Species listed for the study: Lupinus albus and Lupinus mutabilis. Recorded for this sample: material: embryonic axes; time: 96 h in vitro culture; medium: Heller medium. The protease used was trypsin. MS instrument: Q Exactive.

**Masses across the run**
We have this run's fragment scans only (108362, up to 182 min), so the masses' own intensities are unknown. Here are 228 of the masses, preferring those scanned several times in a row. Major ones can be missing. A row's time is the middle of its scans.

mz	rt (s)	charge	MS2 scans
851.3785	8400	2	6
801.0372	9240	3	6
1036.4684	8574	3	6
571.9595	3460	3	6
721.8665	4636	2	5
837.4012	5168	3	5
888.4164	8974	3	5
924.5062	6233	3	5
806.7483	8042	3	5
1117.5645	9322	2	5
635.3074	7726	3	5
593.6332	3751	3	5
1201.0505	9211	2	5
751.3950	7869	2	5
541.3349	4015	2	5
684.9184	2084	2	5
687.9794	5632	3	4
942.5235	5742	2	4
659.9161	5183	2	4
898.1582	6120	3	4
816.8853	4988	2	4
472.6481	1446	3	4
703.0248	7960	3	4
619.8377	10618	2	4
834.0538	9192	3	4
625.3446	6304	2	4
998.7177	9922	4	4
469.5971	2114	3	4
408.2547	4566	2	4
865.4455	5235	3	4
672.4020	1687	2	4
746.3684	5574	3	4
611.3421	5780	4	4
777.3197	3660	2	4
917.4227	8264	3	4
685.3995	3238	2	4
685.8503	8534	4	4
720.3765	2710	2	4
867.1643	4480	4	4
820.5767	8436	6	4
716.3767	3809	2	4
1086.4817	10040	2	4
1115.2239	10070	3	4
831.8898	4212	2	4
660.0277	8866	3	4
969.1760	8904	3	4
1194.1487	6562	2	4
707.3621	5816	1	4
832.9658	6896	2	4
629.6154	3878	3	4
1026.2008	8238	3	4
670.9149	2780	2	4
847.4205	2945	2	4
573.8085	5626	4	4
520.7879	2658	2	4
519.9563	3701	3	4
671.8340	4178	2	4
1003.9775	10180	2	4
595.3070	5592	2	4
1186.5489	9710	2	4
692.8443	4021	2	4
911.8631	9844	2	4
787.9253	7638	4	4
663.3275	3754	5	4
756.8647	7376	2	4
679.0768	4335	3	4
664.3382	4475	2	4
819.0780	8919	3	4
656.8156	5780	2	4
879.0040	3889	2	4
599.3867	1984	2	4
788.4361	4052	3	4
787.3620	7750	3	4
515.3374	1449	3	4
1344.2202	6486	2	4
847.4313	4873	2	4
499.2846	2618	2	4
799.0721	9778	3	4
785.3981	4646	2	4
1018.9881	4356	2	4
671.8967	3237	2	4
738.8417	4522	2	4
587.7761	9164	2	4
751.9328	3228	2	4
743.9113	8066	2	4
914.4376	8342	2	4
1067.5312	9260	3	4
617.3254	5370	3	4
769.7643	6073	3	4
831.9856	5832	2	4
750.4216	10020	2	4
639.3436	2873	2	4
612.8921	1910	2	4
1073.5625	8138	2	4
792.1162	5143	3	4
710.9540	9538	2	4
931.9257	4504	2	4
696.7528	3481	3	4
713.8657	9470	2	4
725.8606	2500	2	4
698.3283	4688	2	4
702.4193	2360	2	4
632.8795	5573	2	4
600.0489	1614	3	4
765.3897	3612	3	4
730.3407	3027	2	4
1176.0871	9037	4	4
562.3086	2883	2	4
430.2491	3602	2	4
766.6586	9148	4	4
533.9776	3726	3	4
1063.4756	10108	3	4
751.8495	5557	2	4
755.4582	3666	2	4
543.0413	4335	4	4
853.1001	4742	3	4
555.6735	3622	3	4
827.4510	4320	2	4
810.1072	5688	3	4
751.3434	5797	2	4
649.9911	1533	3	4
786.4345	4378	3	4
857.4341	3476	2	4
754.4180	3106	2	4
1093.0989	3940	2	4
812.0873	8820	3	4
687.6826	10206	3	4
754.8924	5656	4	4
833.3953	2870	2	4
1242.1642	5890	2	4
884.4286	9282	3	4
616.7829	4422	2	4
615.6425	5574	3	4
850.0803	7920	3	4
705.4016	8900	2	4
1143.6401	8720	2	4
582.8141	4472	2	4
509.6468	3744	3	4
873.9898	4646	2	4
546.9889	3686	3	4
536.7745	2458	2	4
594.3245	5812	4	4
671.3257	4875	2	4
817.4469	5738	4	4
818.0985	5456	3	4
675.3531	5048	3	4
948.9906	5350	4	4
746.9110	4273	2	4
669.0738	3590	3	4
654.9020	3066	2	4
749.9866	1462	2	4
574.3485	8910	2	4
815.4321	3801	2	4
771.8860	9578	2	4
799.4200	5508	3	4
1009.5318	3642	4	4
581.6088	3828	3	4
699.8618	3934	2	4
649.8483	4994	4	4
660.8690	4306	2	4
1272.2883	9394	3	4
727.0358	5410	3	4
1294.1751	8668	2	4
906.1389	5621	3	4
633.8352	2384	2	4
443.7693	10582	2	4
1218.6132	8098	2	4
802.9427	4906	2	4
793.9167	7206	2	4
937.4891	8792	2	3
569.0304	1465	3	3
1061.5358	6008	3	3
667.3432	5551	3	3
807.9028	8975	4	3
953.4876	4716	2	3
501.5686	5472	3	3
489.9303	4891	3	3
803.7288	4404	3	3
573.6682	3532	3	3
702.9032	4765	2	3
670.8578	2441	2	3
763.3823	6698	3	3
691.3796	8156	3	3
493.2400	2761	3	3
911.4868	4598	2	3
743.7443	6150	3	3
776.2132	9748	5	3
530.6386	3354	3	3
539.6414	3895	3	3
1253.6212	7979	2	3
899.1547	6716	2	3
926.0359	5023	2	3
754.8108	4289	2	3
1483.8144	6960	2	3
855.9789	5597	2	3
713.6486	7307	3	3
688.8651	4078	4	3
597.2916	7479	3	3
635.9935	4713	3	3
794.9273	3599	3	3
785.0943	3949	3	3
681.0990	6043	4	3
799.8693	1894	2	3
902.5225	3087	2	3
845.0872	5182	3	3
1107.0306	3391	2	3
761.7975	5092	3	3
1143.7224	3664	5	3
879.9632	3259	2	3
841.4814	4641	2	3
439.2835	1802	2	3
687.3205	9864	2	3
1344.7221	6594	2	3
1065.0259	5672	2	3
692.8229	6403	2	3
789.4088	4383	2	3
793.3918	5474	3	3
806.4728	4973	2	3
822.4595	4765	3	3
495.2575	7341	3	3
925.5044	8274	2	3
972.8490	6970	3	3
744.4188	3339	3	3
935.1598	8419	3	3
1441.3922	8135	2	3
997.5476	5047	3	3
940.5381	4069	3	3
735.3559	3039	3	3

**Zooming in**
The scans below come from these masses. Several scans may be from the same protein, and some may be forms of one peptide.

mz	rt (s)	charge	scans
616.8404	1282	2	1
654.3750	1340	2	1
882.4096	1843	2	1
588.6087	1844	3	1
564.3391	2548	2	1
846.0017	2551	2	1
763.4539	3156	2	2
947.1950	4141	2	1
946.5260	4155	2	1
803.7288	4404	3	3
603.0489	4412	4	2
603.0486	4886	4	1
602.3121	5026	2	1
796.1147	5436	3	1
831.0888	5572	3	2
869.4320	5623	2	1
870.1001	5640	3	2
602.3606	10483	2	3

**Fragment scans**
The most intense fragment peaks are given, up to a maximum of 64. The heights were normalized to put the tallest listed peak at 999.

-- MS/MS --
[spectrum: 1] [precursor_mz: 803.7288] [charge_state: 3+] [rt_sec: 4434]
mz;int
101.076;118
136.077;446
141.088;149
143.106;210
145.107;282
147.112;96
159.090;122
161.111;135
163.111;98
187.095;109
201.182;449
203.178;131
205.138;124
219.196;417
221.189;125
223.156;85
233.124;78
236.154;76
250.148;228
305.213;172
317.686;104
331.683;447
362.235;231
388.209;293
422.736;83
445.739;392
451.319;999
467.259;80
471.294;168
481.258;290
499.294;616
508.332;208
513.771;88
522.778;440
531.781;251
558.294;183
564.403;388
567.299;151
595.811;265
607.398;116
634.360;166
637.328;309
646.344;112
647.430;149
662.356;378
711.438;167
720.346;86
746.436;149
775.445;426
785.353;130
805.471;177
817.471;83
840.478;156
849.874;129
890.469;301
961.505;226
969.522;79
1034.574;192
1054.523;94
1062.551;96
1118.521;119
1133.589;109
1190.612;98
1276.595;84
Peptide call: (itraq8)-GHYLN(deam)ATAGTC(mmts)EEM(ox)IK(itraq8)
Confidence: 99%
Source protein: Ribulose bisphosphate carboxylase large chain (rbcL, P92397, Lupinus albus)
Peak assignments:
451.32  y1
499.29  b2
331.68  b3++
136.08  Y immonium
522.78  b7-H2O++
775.45  b4
445.74  b5++
564.40  y2
662.36  b3
637.33  b10-H2O++
890.47  b5
481.26  b6++
595.81  b9++
531.78  b7++
362.24  b1
250.15  b2++
961.51  b6
558.29  b8-H2O++
305.21  intact tag
471.29  a2
711.44  y3
634.36  a3
840.48  y4
567.30  b8++
785.35  b12++
849.87  b13++
1118.52  y6
1133.59  b8
1190.61  b9
1062.55  b7
1054.52  y6-CH4SO
1276.60  y8
969.52  y5

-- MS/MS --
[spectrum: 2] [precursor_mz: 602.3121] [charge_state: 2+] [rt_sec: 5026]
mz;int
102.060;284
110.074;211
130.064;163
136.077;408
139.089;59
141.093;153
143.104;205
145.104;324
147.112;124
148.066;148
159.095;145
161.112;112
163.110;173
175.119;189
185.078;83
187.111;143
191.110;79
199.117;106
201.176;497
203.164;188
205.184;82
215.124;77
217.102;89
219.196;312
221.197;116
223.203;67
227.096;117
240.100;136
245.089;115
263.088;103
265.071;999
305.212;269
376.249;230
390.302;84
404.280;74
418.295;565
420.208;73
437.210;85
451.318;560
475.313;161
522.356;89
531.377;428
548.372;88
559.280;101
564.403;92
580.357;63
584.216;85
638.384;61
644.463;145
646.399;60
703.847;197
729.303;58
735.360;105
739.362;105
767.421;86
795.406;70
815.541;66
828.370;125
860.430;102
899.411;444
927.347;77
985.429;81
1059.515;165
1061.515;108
Peptide call: (itraq8)-AVYEC(mmts)LR
Confidence: 90%
Source protein: Ribulose bisphosphate carboxylase large chain (rbcL, P92397, Lupinus albus)
Peak assignments:
136.08  Y immonium
305.21  intact tag
376.25  b1
175.12  y1
475.31  b2
828.37  y6
767.42  b4
638.38  b3
729.30  y5

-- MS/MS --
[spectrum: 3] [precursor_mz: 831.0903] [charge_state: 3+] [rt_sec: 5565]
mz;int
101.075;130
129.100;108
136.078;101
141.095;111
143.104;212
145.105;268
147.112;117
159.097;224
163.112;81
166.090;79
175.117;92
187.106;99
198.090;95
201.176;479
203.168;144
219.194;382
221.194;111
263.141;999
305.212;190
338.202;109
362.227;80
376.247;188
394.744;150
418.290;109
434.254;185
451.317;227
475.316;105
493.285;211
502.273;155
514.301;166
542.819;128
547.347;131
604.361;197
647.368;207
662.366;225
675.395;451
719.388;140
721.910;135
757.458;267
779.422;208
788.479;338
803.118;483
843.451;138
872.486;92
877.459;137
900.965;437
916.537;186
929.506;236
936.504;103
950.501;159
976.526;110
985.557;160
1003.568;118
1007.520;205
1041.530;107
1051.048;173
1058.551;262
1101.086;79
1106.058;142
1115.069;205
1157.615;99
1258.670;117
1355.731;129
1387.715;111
Peptide call: (itraq8)-GGLDFTK(itraq8)DDENVNSQPF
Confidence: 99%
Source protein: Ribulose bisphosphate carboxylase large chain (rbcL, P92397, Lupinus albus)
Peak assignments:
263.14  y2
900.97  b11++
779.42  b9++
647.37  b4
1007.52  b13++
1115.07  b15++
305.21  intact tag
1051.05  b14++
950.50  b12++
1106.06  b15-H2O++
721.91  b8++

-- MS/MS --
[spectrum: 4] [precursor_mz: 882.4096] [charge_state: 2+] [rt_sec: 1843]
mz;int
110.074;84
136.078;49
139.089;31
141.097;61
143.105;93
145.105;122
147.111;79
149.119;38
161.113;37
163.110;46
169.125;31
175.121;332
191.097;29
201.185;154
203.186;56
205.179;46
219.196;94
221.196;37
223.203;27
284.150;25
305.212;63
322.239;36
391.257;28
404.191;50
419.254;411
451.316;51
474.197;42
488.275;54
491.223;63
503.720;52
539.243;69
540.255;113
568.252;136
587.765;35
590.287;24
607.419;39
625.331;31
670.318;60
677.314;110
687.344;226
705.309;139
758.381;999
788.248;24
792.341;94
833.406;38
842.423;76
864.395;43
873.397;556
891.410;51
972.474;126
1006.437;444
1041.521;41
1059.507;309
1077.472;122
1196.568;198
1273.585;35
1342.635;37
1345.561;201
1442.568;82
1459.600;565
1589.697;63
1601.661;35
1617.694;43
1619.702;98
Peptide call: (itraq8)-NC(mmts)HSVDAPVSGGDR
Confidence: 99%
Source protein: Putative 2-hydroxy-3-oxopropionate reductase (Lalb_Chr09g0331561, A0A6A4Q177, Lupinus albus)
Peak assignments:
758.38  y8
873.40  y9
1006.44  b6
419.25  b1
175.12  y1
1059.51  y11
687.34  y7
1345.56  y13
1196.57  y12
705.31  b3
568.25  b2
972.47  y10
1077.47  b7
540.26  a2
677.31  a3
792.34  b4
110.07  H immonium
539.24  b7++
305.21  intact tag
491.22  y5
1589.70  b13
670.32  y7-NH3
891.41  b5
404.19  y4
474.20  y5-NH3
1342.64  b10-H2O
587.77  b8++
1273.59  b9
391.26  a1
590.29  y6

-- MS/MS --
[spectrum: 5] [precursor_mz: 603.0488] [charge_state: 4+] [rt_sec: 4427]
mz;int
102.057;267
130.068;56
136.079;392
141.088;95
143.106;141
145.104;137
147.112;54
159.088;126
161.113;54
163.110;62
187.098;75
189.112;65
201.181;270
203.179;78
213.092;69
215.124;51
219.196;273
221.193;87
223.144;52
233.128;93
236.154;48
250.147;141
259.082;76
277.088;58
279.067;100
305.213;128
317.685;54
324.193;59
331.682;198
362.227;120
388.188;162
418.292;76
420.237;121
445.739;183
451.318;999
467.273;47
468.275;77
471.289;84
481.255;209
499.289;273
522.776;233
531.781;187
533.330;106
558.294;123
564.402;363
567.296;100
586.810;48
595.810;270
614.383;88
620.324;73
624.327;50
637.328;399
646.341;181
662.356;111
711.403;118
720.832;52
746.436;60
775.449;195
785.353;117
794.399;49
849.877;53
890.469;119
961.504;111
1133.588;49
The same neutral mass as scan 1, in a different charge state and at about the same time. The peaks in common include scan 1's b7++, b8, b8++, b9++, b12++, b13++, y1 and y2.
Peptide call: (itraq8)-GHYLN(deam)ATAGTC(mmts)EEM(ox)IK(itraq8)
Confidence: 98%
Source protein: Ribulose bisphosphate carboxylase large chain (rbcL, P92397, Lupinus albus)
Peak assignments:
451.32  y1
637.33  b10-H2O++
564.40  y2
499.29  b2
595.81  b9++
522.78  b7-H2O++
481.26  b6++
331.68  b3++
775.45  b4
531.78  b7++
445.74  b5++
646.34  b10++
250.15  b2++
305.21  intact tag
558.29  b8-H2O++
890.47  b5
785.35  b12++
662.36  b3
961.50  b6
567.30  b8++
277.09  int EM(ox)
849.88  b13++
720.83  b11++
1133.59  b8
586.81  b9-H2O++

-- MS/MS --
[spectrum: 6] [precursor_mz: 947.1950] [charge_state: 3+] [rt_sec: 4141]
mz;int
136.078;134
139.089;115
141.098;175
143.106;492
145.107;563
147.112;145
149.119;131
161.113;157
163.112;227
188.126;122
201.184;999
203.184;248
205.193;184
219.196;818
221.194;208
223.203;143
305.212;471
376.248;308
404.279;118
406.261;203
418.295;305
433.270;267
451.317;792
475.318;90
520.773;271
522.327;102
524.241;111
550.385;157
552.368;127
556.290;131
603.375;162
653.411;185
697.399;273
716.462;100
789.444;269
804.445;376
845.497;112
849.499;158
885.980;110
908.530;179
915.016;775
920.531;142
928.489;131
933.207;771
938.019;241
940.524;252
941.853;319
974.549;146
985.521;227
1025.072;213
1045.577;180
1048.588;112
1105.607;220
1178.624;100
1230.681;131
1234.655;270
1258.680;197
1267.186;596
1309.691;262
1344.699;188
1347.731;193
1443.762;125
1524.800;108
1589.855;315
Peptide call: (itraq8)-QQLDGK(itraq8)DVDYEATLTTK(itraq8) picked at isotope +2
Confidence: 99%
Source protein: a variant or close relative of 4-alpha-glucanotransferase (Lalb_Chr14g0365451, A0A6A4PEN0, Lupinus albus)
Peak assignments:
451.32  y1
305.21  intact tag
804.45  b9++
1589.86  b9-H2O
697.40  b7++
789.44  b4
433.27  b1
940.52  p-H2O+++
1025.07  y13++
653.41  y3
136.08  Y immonium
1230.68  y8
552.37  y2
885.98  b10++

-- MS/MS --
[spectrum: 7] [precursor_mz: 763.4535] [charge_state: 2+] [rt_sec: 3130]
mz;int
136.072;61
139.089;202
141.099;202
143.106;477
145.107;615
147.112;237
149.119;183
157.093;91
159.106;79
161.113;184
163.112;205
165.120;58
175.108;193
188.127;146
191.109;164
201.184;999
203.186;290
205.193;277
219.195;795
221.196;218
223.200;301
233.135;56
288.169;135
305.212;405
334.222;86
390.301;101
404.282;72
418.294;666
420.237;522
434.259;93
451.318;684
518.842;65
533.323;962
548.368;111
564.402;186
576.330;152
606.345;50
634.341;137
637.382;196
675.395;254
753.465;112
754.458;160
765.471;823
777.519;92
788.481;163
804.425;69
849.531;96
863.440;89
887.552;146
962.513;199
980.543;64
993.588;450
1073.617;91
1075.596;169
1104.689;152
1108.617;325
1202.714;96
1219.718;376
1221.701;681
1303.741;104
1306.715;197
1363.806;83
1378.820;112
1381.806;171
Peptide call: (itraq8)-LN(deam)SEGGVLK(itraq8)
Confidence: 99%
Source protein: 2-oxoadipate dioxygenase/decarboxylase (LLUT_LOCUS16217, A0AAV1X1A9, Lupinus luteus)
Peak assignments:
533.32  b2
451.32  y1
418.29  b1
993.59  y7
305.21  intact tag
1108.62  y8
962.51  b7
564.40  y2
1075.60  b8
754.46  p-H2O++
390.30  a1
777.52  y5
863.44  b6

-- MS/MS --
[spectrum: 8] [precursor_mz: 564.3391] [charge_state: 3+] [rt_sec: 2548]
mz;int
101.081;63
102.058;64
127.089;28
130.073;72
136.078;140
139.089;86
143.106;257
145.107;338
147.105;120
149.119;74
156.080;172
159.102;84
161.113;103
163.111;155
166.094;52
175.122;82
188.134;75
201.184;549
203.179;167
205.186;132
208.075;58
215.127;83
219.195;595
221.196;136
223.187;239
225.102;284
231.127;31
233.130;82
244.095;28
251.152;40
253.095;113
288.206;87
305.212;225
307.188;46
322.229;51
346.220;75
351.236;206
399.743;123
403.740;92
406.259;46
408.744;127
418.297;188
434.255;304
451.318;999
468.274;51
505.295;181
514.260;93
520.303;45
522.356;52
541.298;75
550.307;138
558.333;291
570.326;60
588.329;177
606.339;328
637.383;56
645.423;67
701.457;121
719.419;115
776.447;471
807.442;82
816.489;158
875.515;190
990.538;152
Peptide call: (itraq8)-EATIGVN(deam)HIK(itraq8)
Confidence: 90%
Source protein: 4-alpha-glucanotransferase (Lalb_Chr14g0365451, A0A6A4PEN0, Lupinus albus)
Peak assignments:
451.32  y1
776.45  b5
606.34  b3
434.26  b1
558.33  p-H2O+++
305.21  intact tag
351.24  y3++
875.52  b6
505.30  b2
588.33  b3-H2O
816.49  y4
990.54  b7
408.74  y4++
701.46  y3
719.42  b4
406.26  a1

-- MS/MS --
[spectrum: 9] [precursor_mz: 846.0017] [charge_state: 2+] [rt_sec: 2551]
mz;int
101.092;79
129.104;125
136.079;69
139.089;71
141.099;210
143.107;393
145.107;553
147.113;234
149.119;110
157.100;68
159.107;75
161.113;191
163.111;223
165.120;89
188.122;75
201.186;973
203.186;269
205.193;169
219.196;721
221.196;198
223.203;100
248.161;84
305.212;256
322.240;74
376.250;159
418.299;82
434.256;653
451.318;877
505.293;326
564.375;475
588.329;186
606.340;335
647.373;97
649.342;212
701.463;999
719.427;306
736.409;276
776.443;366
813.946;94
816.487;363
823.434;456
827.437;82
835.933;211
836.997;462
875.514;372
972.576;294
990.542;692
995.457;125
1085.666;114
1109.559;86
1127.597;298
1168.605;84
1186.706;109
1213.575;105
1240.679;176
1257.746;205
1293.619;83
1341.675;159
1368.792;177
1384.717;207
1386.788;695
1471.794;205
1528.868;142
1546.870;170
Same neutral mass as scan 8, in a different charge state and at about the same time. Recurring here: that scan's b3, b4, b5, b6, b7, y1, y3 and y4.
Peptide call: (itraq8)-EATIGVN(deam)HIK(itraq8)
Confidence: 99%
Source protein: 4-alpha-glucanotransferase (Lalb_Chr14g0365451, A0A6A4PEN0, Lupinus albus)
Peak assignments:
701.46  y3
451.32  y1
990.54  b7
434.26  b1
837.00  p-H2O++
875.51  b6
776.44  b5
816.49  y4
606.34  b3
505.29  b2
719.43  b4
1127.60  b8
972.58  y6
305.21  intact tag
1257.75  y9
588.33  b3-H2O
1240.68  b9
1085.67  y7
1186.71  y8

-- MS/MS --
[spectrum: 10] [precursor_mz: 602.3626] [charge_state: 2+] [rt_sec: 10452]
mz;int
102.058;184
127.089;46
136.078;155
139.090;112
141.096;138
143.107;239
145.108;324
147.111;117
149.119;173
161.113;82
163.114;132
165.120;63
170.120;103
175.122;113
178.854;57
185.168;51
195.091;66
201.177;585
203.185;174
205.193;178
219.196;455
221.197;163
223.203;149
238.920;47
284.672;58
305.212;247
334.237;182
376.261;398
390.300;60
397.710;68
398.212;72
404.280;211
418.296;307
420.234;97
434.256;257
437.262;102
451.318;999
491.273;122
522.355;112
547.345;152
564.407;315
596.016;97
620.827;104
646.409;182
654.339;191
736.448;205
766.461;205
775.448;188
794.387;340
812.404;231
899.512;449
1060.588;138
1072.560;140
Peptide call: unknown

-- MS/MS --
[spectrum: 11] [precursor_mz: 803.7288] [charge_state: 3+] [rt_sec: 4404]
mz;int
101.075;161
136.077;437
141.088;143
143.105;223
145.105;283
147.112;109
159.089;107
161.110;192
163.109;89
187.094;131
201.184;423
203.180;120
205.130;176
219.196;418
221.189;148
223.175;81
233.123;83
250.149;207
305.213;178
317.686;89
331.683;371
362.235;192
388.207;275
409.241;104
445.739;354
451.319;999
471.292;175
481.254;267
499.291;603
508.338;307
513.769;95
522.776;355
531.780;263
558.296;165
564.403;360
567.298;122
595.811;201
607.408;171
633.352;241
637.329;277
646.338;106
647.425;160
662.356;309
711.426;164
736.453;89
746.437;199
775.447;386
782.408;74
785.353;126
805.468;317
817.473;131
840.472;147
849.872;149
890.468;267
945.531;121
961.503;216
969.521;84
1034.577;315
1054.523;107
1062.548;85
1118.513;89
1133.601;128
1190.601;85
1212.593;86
Same precursor as scan 1. Shared peaks include that scan's b12++, b13++, y1, y2, y3, y4, y5 and y6.
Peptide call: (itraq8)-GHYLN(deam)ATAGTC(mmts)EEM(ox)IK(itraq8)
Confidence: 99%
Source protein: Ribulose bisphosphate carboxylase large chain (rbcL, P92397, Lupinus albus)
Peak assignments:
451.32  y1
499.29  b2
136.08  Y immonium
775.45  b4
331.68  b3++
564.40  y2
522.78  b7-H2O++
445.74  b5++
662.36  b3
637.33  b10-H2O++
481.25  b6++
890.47  b5
531.78  b7++
961.50  b6
250.15  b2++
595.81  b9++
362.24  b1
305.21  intact tag
471.29  a2
558.30  b8-H2O++
711.43  y3
849.87  b13++
840.47  y4
1133.60  b8
785.35  b12++
567.30  b8++
1054.52  y6-CH4SO
646.34  b10++
1118.51  y6
1212.59  y8-CH4SO
1062.55  b7
1190.60  b9
969.52  y5

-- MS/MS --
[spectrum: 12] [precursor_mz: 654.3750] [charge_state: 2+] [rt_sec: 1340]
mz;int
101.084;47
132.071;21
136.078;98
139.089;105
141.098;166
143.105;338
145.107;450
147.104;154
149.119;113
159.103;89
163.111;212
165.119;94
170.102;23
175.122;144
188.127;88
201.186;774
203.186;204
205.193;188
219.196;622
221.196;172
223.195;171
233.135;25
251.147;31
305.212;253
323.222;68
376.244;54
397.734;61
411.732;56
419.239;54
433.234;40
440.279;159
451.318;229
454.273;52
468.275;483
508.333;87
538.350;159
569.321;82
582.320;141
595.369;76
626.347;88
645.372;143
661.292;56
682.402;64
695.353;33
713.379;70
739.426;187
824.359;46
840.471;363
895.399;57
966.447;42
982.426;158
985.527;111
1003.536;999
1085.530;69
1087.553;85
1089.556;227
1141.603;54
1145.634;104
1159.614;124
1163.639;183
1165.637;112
Peptide call: (itraq8)-YTGSSGK(itraq8)
Confidence: 99%
Source protein: 2-oxoadipate dioxygenase/decarboxylase (LLUT_LOCUS16217, A0AAV1X1A9, Lupinus luteus)
Peak assignments:
468.28  b1
840.47  y6
305.21  intact tag
451.32  y1
739.43  y5
440.28  a1
645.37  p-H2O++
136.08  Y immonium
626.35  b3
508.33  y2
569.32  b2
595.37  y3
713.38  b4
682.40  y4
411.73  y6-H2O++

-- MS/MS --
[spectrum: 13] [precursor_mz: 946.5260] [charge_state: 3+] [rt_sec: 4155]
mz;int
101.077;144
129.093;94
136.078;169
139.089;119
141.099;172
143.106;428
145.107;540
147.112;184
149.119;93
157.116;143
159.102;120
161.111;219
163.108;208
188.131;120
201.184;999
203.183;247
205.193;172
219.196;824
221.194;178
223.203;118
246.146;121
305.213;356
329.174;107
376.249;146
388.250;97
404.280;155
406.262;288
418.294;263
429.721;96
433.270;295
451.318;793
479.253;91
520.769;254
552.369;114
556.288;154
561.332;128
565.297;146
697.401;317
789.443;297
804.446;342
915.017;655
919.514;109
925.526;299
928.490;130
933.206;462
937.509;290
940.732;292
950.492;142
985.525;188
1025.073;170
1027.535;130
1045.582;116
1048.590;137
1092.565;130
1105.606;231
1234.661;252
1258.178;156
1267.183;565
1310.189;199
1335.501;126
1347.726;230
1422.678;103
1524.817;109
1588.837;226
Peptide call: (itraq8)-QQLDGK(itraq8)DVDYEATLTTK(itraq8)
Confidence: 90%
Source protein: a variant or close relative of 4-alpha-glucanotransferase (Lalb_Chr14g0365451, A0A6A4PEN0, Lupinus albus)
Peak assignments:
451.32  y1
305.21  intact tag
804.45  b9++
697.40  b7++
789.44  b4
433.27  b1
1025.07  y13++
136.08  Y immonium
950.49  b11++
1027.54  b13-H2O++
561.33  b2
552.37  y2

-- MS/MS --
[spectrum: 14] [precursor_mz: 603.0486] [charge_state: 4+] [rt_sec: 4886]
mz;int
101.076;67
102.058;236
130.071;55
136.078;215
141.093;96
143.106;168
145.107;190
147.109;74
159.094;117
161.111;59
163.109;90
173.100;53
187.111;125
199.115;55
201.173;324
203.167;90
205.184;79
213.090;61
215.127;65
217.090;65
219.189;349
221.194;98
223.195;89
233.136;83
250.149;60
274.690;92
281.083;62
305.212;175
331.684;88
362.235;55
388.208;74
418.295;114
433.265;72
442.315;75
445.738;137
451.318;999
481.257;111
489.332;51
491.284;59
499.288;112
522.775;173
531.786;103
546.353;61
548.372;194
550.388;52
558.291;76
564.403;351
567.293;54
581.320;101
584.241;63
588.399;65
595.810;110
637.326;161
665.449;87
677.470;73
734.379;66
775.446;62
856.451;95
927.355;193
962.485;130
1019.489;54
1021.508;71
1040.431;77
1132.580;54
Same neutral mass as scan 1, in a different charge state, but 8 min later. Recurring here: that scan's b4, b5++, b6++, b7++, b8++, b9++, y1 and y2.
Peptide call: (itraq8)-GHYLN(deam)ATAGTC(mmts)EEM(ox)IK(itraq8)
Confidence: 98%
Source protein: Ribulose bisphosphate carboxylase large chain (rbcL, P92397, Lupinus albus)
Peak assignments:
451.32  y1
564.40  y2
136.08  Y immonium
305.21  intact tag
522.78  b7-H2O++
637.33  b10-H2O++
445.74  b5++
499.29  b2
481.26  b6++
595.81  b9++
531.79  b7++
331.68  b3++
558.29  b8-H2O++
775.45  b4
250.15  b2++
362.24  b1
567.29  b8++

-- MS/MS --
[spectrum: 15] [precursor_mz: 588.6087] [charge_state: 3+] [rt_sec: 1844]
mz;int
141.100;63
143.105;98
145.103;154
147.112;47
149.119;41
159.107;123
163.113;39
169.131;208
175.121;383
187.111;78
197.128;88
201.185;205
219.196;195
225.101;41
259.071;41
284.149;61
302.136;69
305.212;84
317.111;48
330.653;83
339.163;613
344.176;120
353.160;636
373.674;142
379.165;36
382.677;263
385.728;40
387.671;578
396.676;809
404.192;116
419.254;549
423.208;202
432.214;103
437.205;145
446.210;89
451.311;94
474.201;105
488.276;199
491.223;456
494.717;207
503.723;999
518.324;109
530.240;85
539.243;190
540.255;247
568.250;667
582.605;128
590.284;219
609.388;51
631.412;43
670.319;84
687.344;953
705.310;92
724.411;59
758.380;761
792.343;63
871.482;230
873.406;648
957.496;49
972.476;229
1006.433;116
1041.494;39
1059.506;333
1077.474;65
The same neutral mass as scan 4, in a different charge state and at about the same time. Shared peaks include that scan's y4, y5, y6, y7, y8, y9, y10 and y11.
Peptide call: (itraq8)-NC(mmts)HSVDAPVSGGDR
Confidence: 99%
Source protein: Putative 2-hydroxy-3-oxopropionate reductase (Lalb_Chr09g0331561, A0A6A4Q177, Lupinus albus)
Peak assignments:
503.72  b6++
687.34  y7
396.68  b4++
758.38  y8
568.25  b2
873.41  y9
353.16  b3++
387.67  b4-H2O++
419.25  b1
491.22  y5
175.12  y1
1059.51  y11
540.26  a2
972.48  y10
590.28  y6
494.72  b6-H2O++
539.24  b7++
437.21  y9++
582.61  p-H2O+++
344.18  y7++
1006.43  b6
404.19  y4
474.20  y5-NH3
705.31  b3
446.21  b5++
197.13  int PV
530.24  b7-H2O++
670.32  y7-NH3
305.21  intact tag
302.14  int SVD
1077.47  b7
792.34  b4
317.11  int SGGD
225.10  int HS
1041.49  y11-H2O

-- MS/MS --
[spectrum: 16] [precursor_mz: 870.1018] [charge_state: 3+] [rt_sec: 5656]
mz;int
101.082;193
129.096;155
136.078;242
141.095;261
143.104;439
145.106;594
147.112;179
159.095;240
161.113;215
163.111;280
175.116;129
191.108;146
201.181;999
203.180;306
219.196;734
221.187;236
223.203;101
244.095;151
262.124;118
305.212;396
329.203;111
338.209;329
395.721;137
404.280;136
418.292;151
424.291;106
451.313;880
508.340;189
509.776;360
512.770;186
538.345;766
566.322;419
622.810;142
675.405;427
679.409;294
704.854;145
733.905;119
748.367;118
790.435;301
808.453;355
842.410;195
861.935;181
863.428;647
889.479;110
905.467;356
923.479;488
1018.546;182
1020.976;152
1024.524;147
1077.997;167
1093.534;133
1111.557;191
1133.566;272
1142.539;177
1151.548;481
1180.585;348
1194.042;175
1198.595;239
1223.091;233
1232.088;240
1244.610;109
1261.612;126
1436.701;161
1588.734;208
Peptide call: (itraq8)-FNIEDTSSFQDLDDHSK(itraq8) picked at isotope +2
Confidence: 65%
Also possible: (itraq8)-FNLEDTSSFQDLDDHSK(itraq8) picked at isotope +2 (prob. 35%)
Source protein: 4-alpha-glucanotransferase (Lalb_Chr14g0365451, A0A6A4PEN0, Lupinus albus)
Peak assignments (top candidate):
451.31  y1
538.35  y2
863.43  p-H2O+++
923.48  b5
675.41  y3
566.32  b2
305.21  intact tag
509.78  y6++
905.47  y5
808.45  b4
1180.59  b8-H2O
338.21  y3++
790.44  y4
679.41  b3
1133.57  y7
1198.60  b8
1588.73  b11
842.41  y12++
1111.56  b7
1018.55  y6
1078.00  y16++
1020.98  y15++
244.10  int QD
1024.52  b6
704.85  y9++
622.81  y8-NH3++
395.72  y4++
1093.53  b7-H2O
1261.61  y8
748.37  y10++
329.20  y3-H2O++
1244.61  y8-NH3
424.29  a1

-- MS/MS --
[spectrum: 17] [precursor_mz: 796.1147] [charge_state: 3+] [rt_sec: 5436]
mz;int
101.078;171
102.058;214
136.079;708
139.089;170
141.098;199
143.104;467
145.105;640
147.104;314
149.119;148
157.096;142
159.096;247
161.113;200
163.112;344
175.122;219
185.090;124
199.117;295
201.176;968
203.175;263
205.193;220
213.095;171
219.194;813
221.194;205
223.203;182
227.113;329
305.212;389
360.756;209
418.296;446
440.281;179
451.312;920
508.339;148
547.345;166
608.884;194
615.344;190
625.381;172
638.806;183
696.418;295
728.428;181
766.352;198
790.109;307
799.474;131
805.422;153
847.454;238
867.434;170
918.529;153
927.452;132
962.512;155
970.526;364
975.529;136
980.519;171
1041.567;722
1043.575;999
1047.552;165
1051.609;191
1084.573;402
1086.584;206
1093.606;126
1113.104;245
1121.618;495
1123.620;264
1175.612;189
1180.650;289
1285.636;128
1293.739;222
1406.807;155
Peptide call: (itraq8)-TSAESSLLLESEDK(itraq8)LR
Confidence: 90%
Source protein: 4-alpha-glucanotransferase (Lalb_Chr14g0365451, A0A6A4PEN0, Lupinus albus)
Peak assignments:
1041.57  b14-NH3++
305.21  intact tag
790.11  p-H2O+++
1180.65  y7
1293.74  y8
175.12  y1
360.76  y3++
1051.61  y6
980.52  b7
867.43  b6
1406.81  y9
962.51  b7-H2O
1093.61  b8

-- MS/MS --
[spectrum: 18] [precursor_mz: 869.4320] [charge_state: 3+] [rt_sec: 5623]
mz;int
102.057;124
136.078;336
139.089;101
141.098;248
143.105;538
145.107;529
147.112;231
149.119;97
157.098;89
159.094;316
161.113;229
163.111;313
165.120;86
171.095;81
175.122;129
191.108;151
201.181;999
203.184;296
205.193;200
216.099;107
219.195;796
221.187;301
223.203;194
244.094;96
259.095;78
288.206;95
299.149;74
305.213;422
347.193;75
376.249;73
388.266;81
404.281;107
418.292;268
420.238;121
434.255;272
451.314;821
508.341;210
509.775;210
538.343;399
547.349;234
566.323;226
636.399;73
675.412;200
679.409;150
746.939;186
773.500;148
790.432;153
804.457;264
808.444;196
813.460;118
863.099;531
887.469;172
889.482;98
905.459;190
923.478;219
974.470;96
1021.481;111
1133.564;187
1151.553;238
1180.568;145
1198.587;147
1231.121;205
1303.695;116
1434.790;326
Peptide call: (itraq8)-FNLEDTSSFQDLDDHSK(itraq8)
Confidence: 90%
Also possible: (itraq8)-FNIEDTSSFQDLDDHSK(itraq8) (prob. 10%)
Source protein: 4-alpha-glucanotransferase (Lalb_Chr14g0365451, A0A6A4PEN0, Lupinus albus)
Peak assignments (top candidate):
451.31  y1
305.21  intact tag
538.34  y2
566.32  b2
923.48  b5
509.78  y6++
675.41  y3
808.44  b4
905.46  y5
1133.56  y7
887.47  y5-H2O
790.43  y4
679.41  b3
1198.59  b8
1180.57  b8-H2O

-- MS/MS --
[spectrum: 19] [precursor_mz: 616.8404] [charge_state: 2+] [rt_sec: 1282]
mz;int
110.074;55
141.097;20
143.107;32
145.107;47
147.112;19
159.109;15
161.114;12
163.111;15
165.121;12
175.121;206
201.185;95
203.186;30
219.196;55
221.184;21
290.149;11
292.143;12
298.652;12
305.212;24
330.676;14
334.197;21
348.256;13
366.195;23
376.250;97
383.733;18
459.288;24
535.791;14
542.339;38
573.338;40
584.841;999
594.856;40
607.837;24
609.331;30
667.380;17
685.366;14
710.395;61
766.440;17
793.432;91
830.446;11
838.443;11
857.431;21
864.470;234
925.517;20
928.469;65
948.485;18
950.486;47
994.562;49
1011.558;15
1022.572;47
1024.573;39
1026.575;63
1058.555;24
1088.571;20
Peptide call: (itraq8)-AM(ox)HAVIDR
Confidence: 99%
Source protein: Ribulose bisphosphate carboxylase large chain (rbcL, P92397, Lupinus albus)
Peak assignments:
584.84  p-CH4SO++
175.12  y1
376.25  b1
793.43  y7-CH4SO
710.40  y6
110.07  H immonium
994.56  b7-CH4SO
573.34  y5
459.29  b2-CH4SO
1058.56  b7
607.84  p-H2O++
305.21  intact tag
366.20  b4++
857.43  y7
925.52  b6-H2O
667.38  b4-CH4SO
348.26  a1
290.15  y2
830.45  b5

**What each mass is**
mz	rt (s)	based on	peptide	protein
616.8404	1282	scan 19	(itraq8)-AM(ox)HAVIDR	rbcL
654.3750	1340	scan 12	(itraq8)-YTGSSGK(itraq8)	2-oxoadipate dioxygenase/decarboxylase (A0AAV1X1A9)
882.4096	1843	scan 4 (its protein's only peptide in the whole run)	(itraq8)-NC(mmts)HSVDAPVSGGDR	Putative 2-hydroxy-3-oxopropionate reductase (A0A6A4Q177) (rests on one peptide)
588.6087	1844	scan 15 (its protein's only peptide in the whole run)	(itraq8)-NC(mmts)HSVDAPVSGGDR	Putative 2-hydroxy-3-oxopropionate reductase (A0A6A4Q177) (rests on one peptide)
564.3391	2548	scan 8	(itraq8)-EATIGVN(deam)HIK(itraq8)	4-alpha-glucanotransferase (A0A6A4PEN0)
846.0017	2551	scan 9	(itraq8)-EATIGVN(deam)HIK(itraq8)	4-alpha-glucanotransferase (A0A6A4PEN0)
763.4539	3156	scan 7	(itraq8)-LN(deam)SEGGVLK(itraq8)	2-oxoadipate dioxygenase/decarboxylase (A0AAV1X1A9)
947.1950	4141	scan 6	(itraq8)-QQLDGK(itraq8)DVDYEATLTTK(itraq8) picked at isotope +2	a variant or close relative of 4-alpha-glucanotransferase (A0A6A4PEN0)
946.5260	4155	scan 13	(itraq8)-QQLDGK(itraq8)DVDYEATLTTK(itraq8)	a variant or close relative of 4-alpha-glucanotransferase (A0A6A4PEN0)
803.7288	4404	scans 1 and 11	(itraq8)-GHYLN(deam)ATAGTC(mmts)EEM(ox)IK(itraq8)	rbcL
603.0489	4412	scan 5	(itraq8)-GHYLN(deam)ATAGTC(mmts)EEM(ox)IK(itraq8)	rbcL
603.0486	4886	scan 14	(itraq8)-GHYLN(deam)ATAGTC(mmts)EEM(ox)IK(itraq8)	rbcL
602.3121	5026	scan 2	(itraq8)-AVYEC(mmts)LR	rbcL
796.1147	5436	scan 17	(itraq8)-TSAESSLLLESEDK(itraq8)LR	4-alpha-glucanotransferase (A0A6A4PEN0)
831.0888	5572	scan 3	(itraq8)-GGLDFTK(itraq8)DDENVNSQPF	rbcL
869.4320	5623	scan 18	(itraq8)-FNLEDTSSFQDLDDHSK(itraq8)	4-alpha-glucanotransferase (A0A6A4PEN0)
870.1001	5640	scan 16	(itraq8)-FNIEDTSSFQDLDDHSK(itraq8) picked at isotope +2 (I or L uncertain)	4-alpha-glucanotransferase (A0A6A4PEN0)
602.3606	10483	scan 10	unlabelled	-

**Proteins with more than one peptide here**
- Scans 1, 2, 3, 5, 11, 14 and 19: 4 peptides of Ribulose bisphosphate carboxylase large chain (rbcL, P92397, Lupinus albus). These scans cover residues 179-202, 228-243 and 287-294 of its 455 residues.
- Scans 6, 8, 9, 13, 16, 17 and 18: 5 peptides of 4-alpha-glucanotransferase (Lalb_Chr14g0365451, A0A6A4PEN0, Lupinus albus) or of its close relatives.
- Scans 7 and 12: 2 peptides of 2-oxoadipate dioxygenase/decarboxylase (LLUT_LOCUS16217, A0AAV1X1A9, Lupinus luteus). These scans cover residues 198-204 and 279-287 of its 371 residues.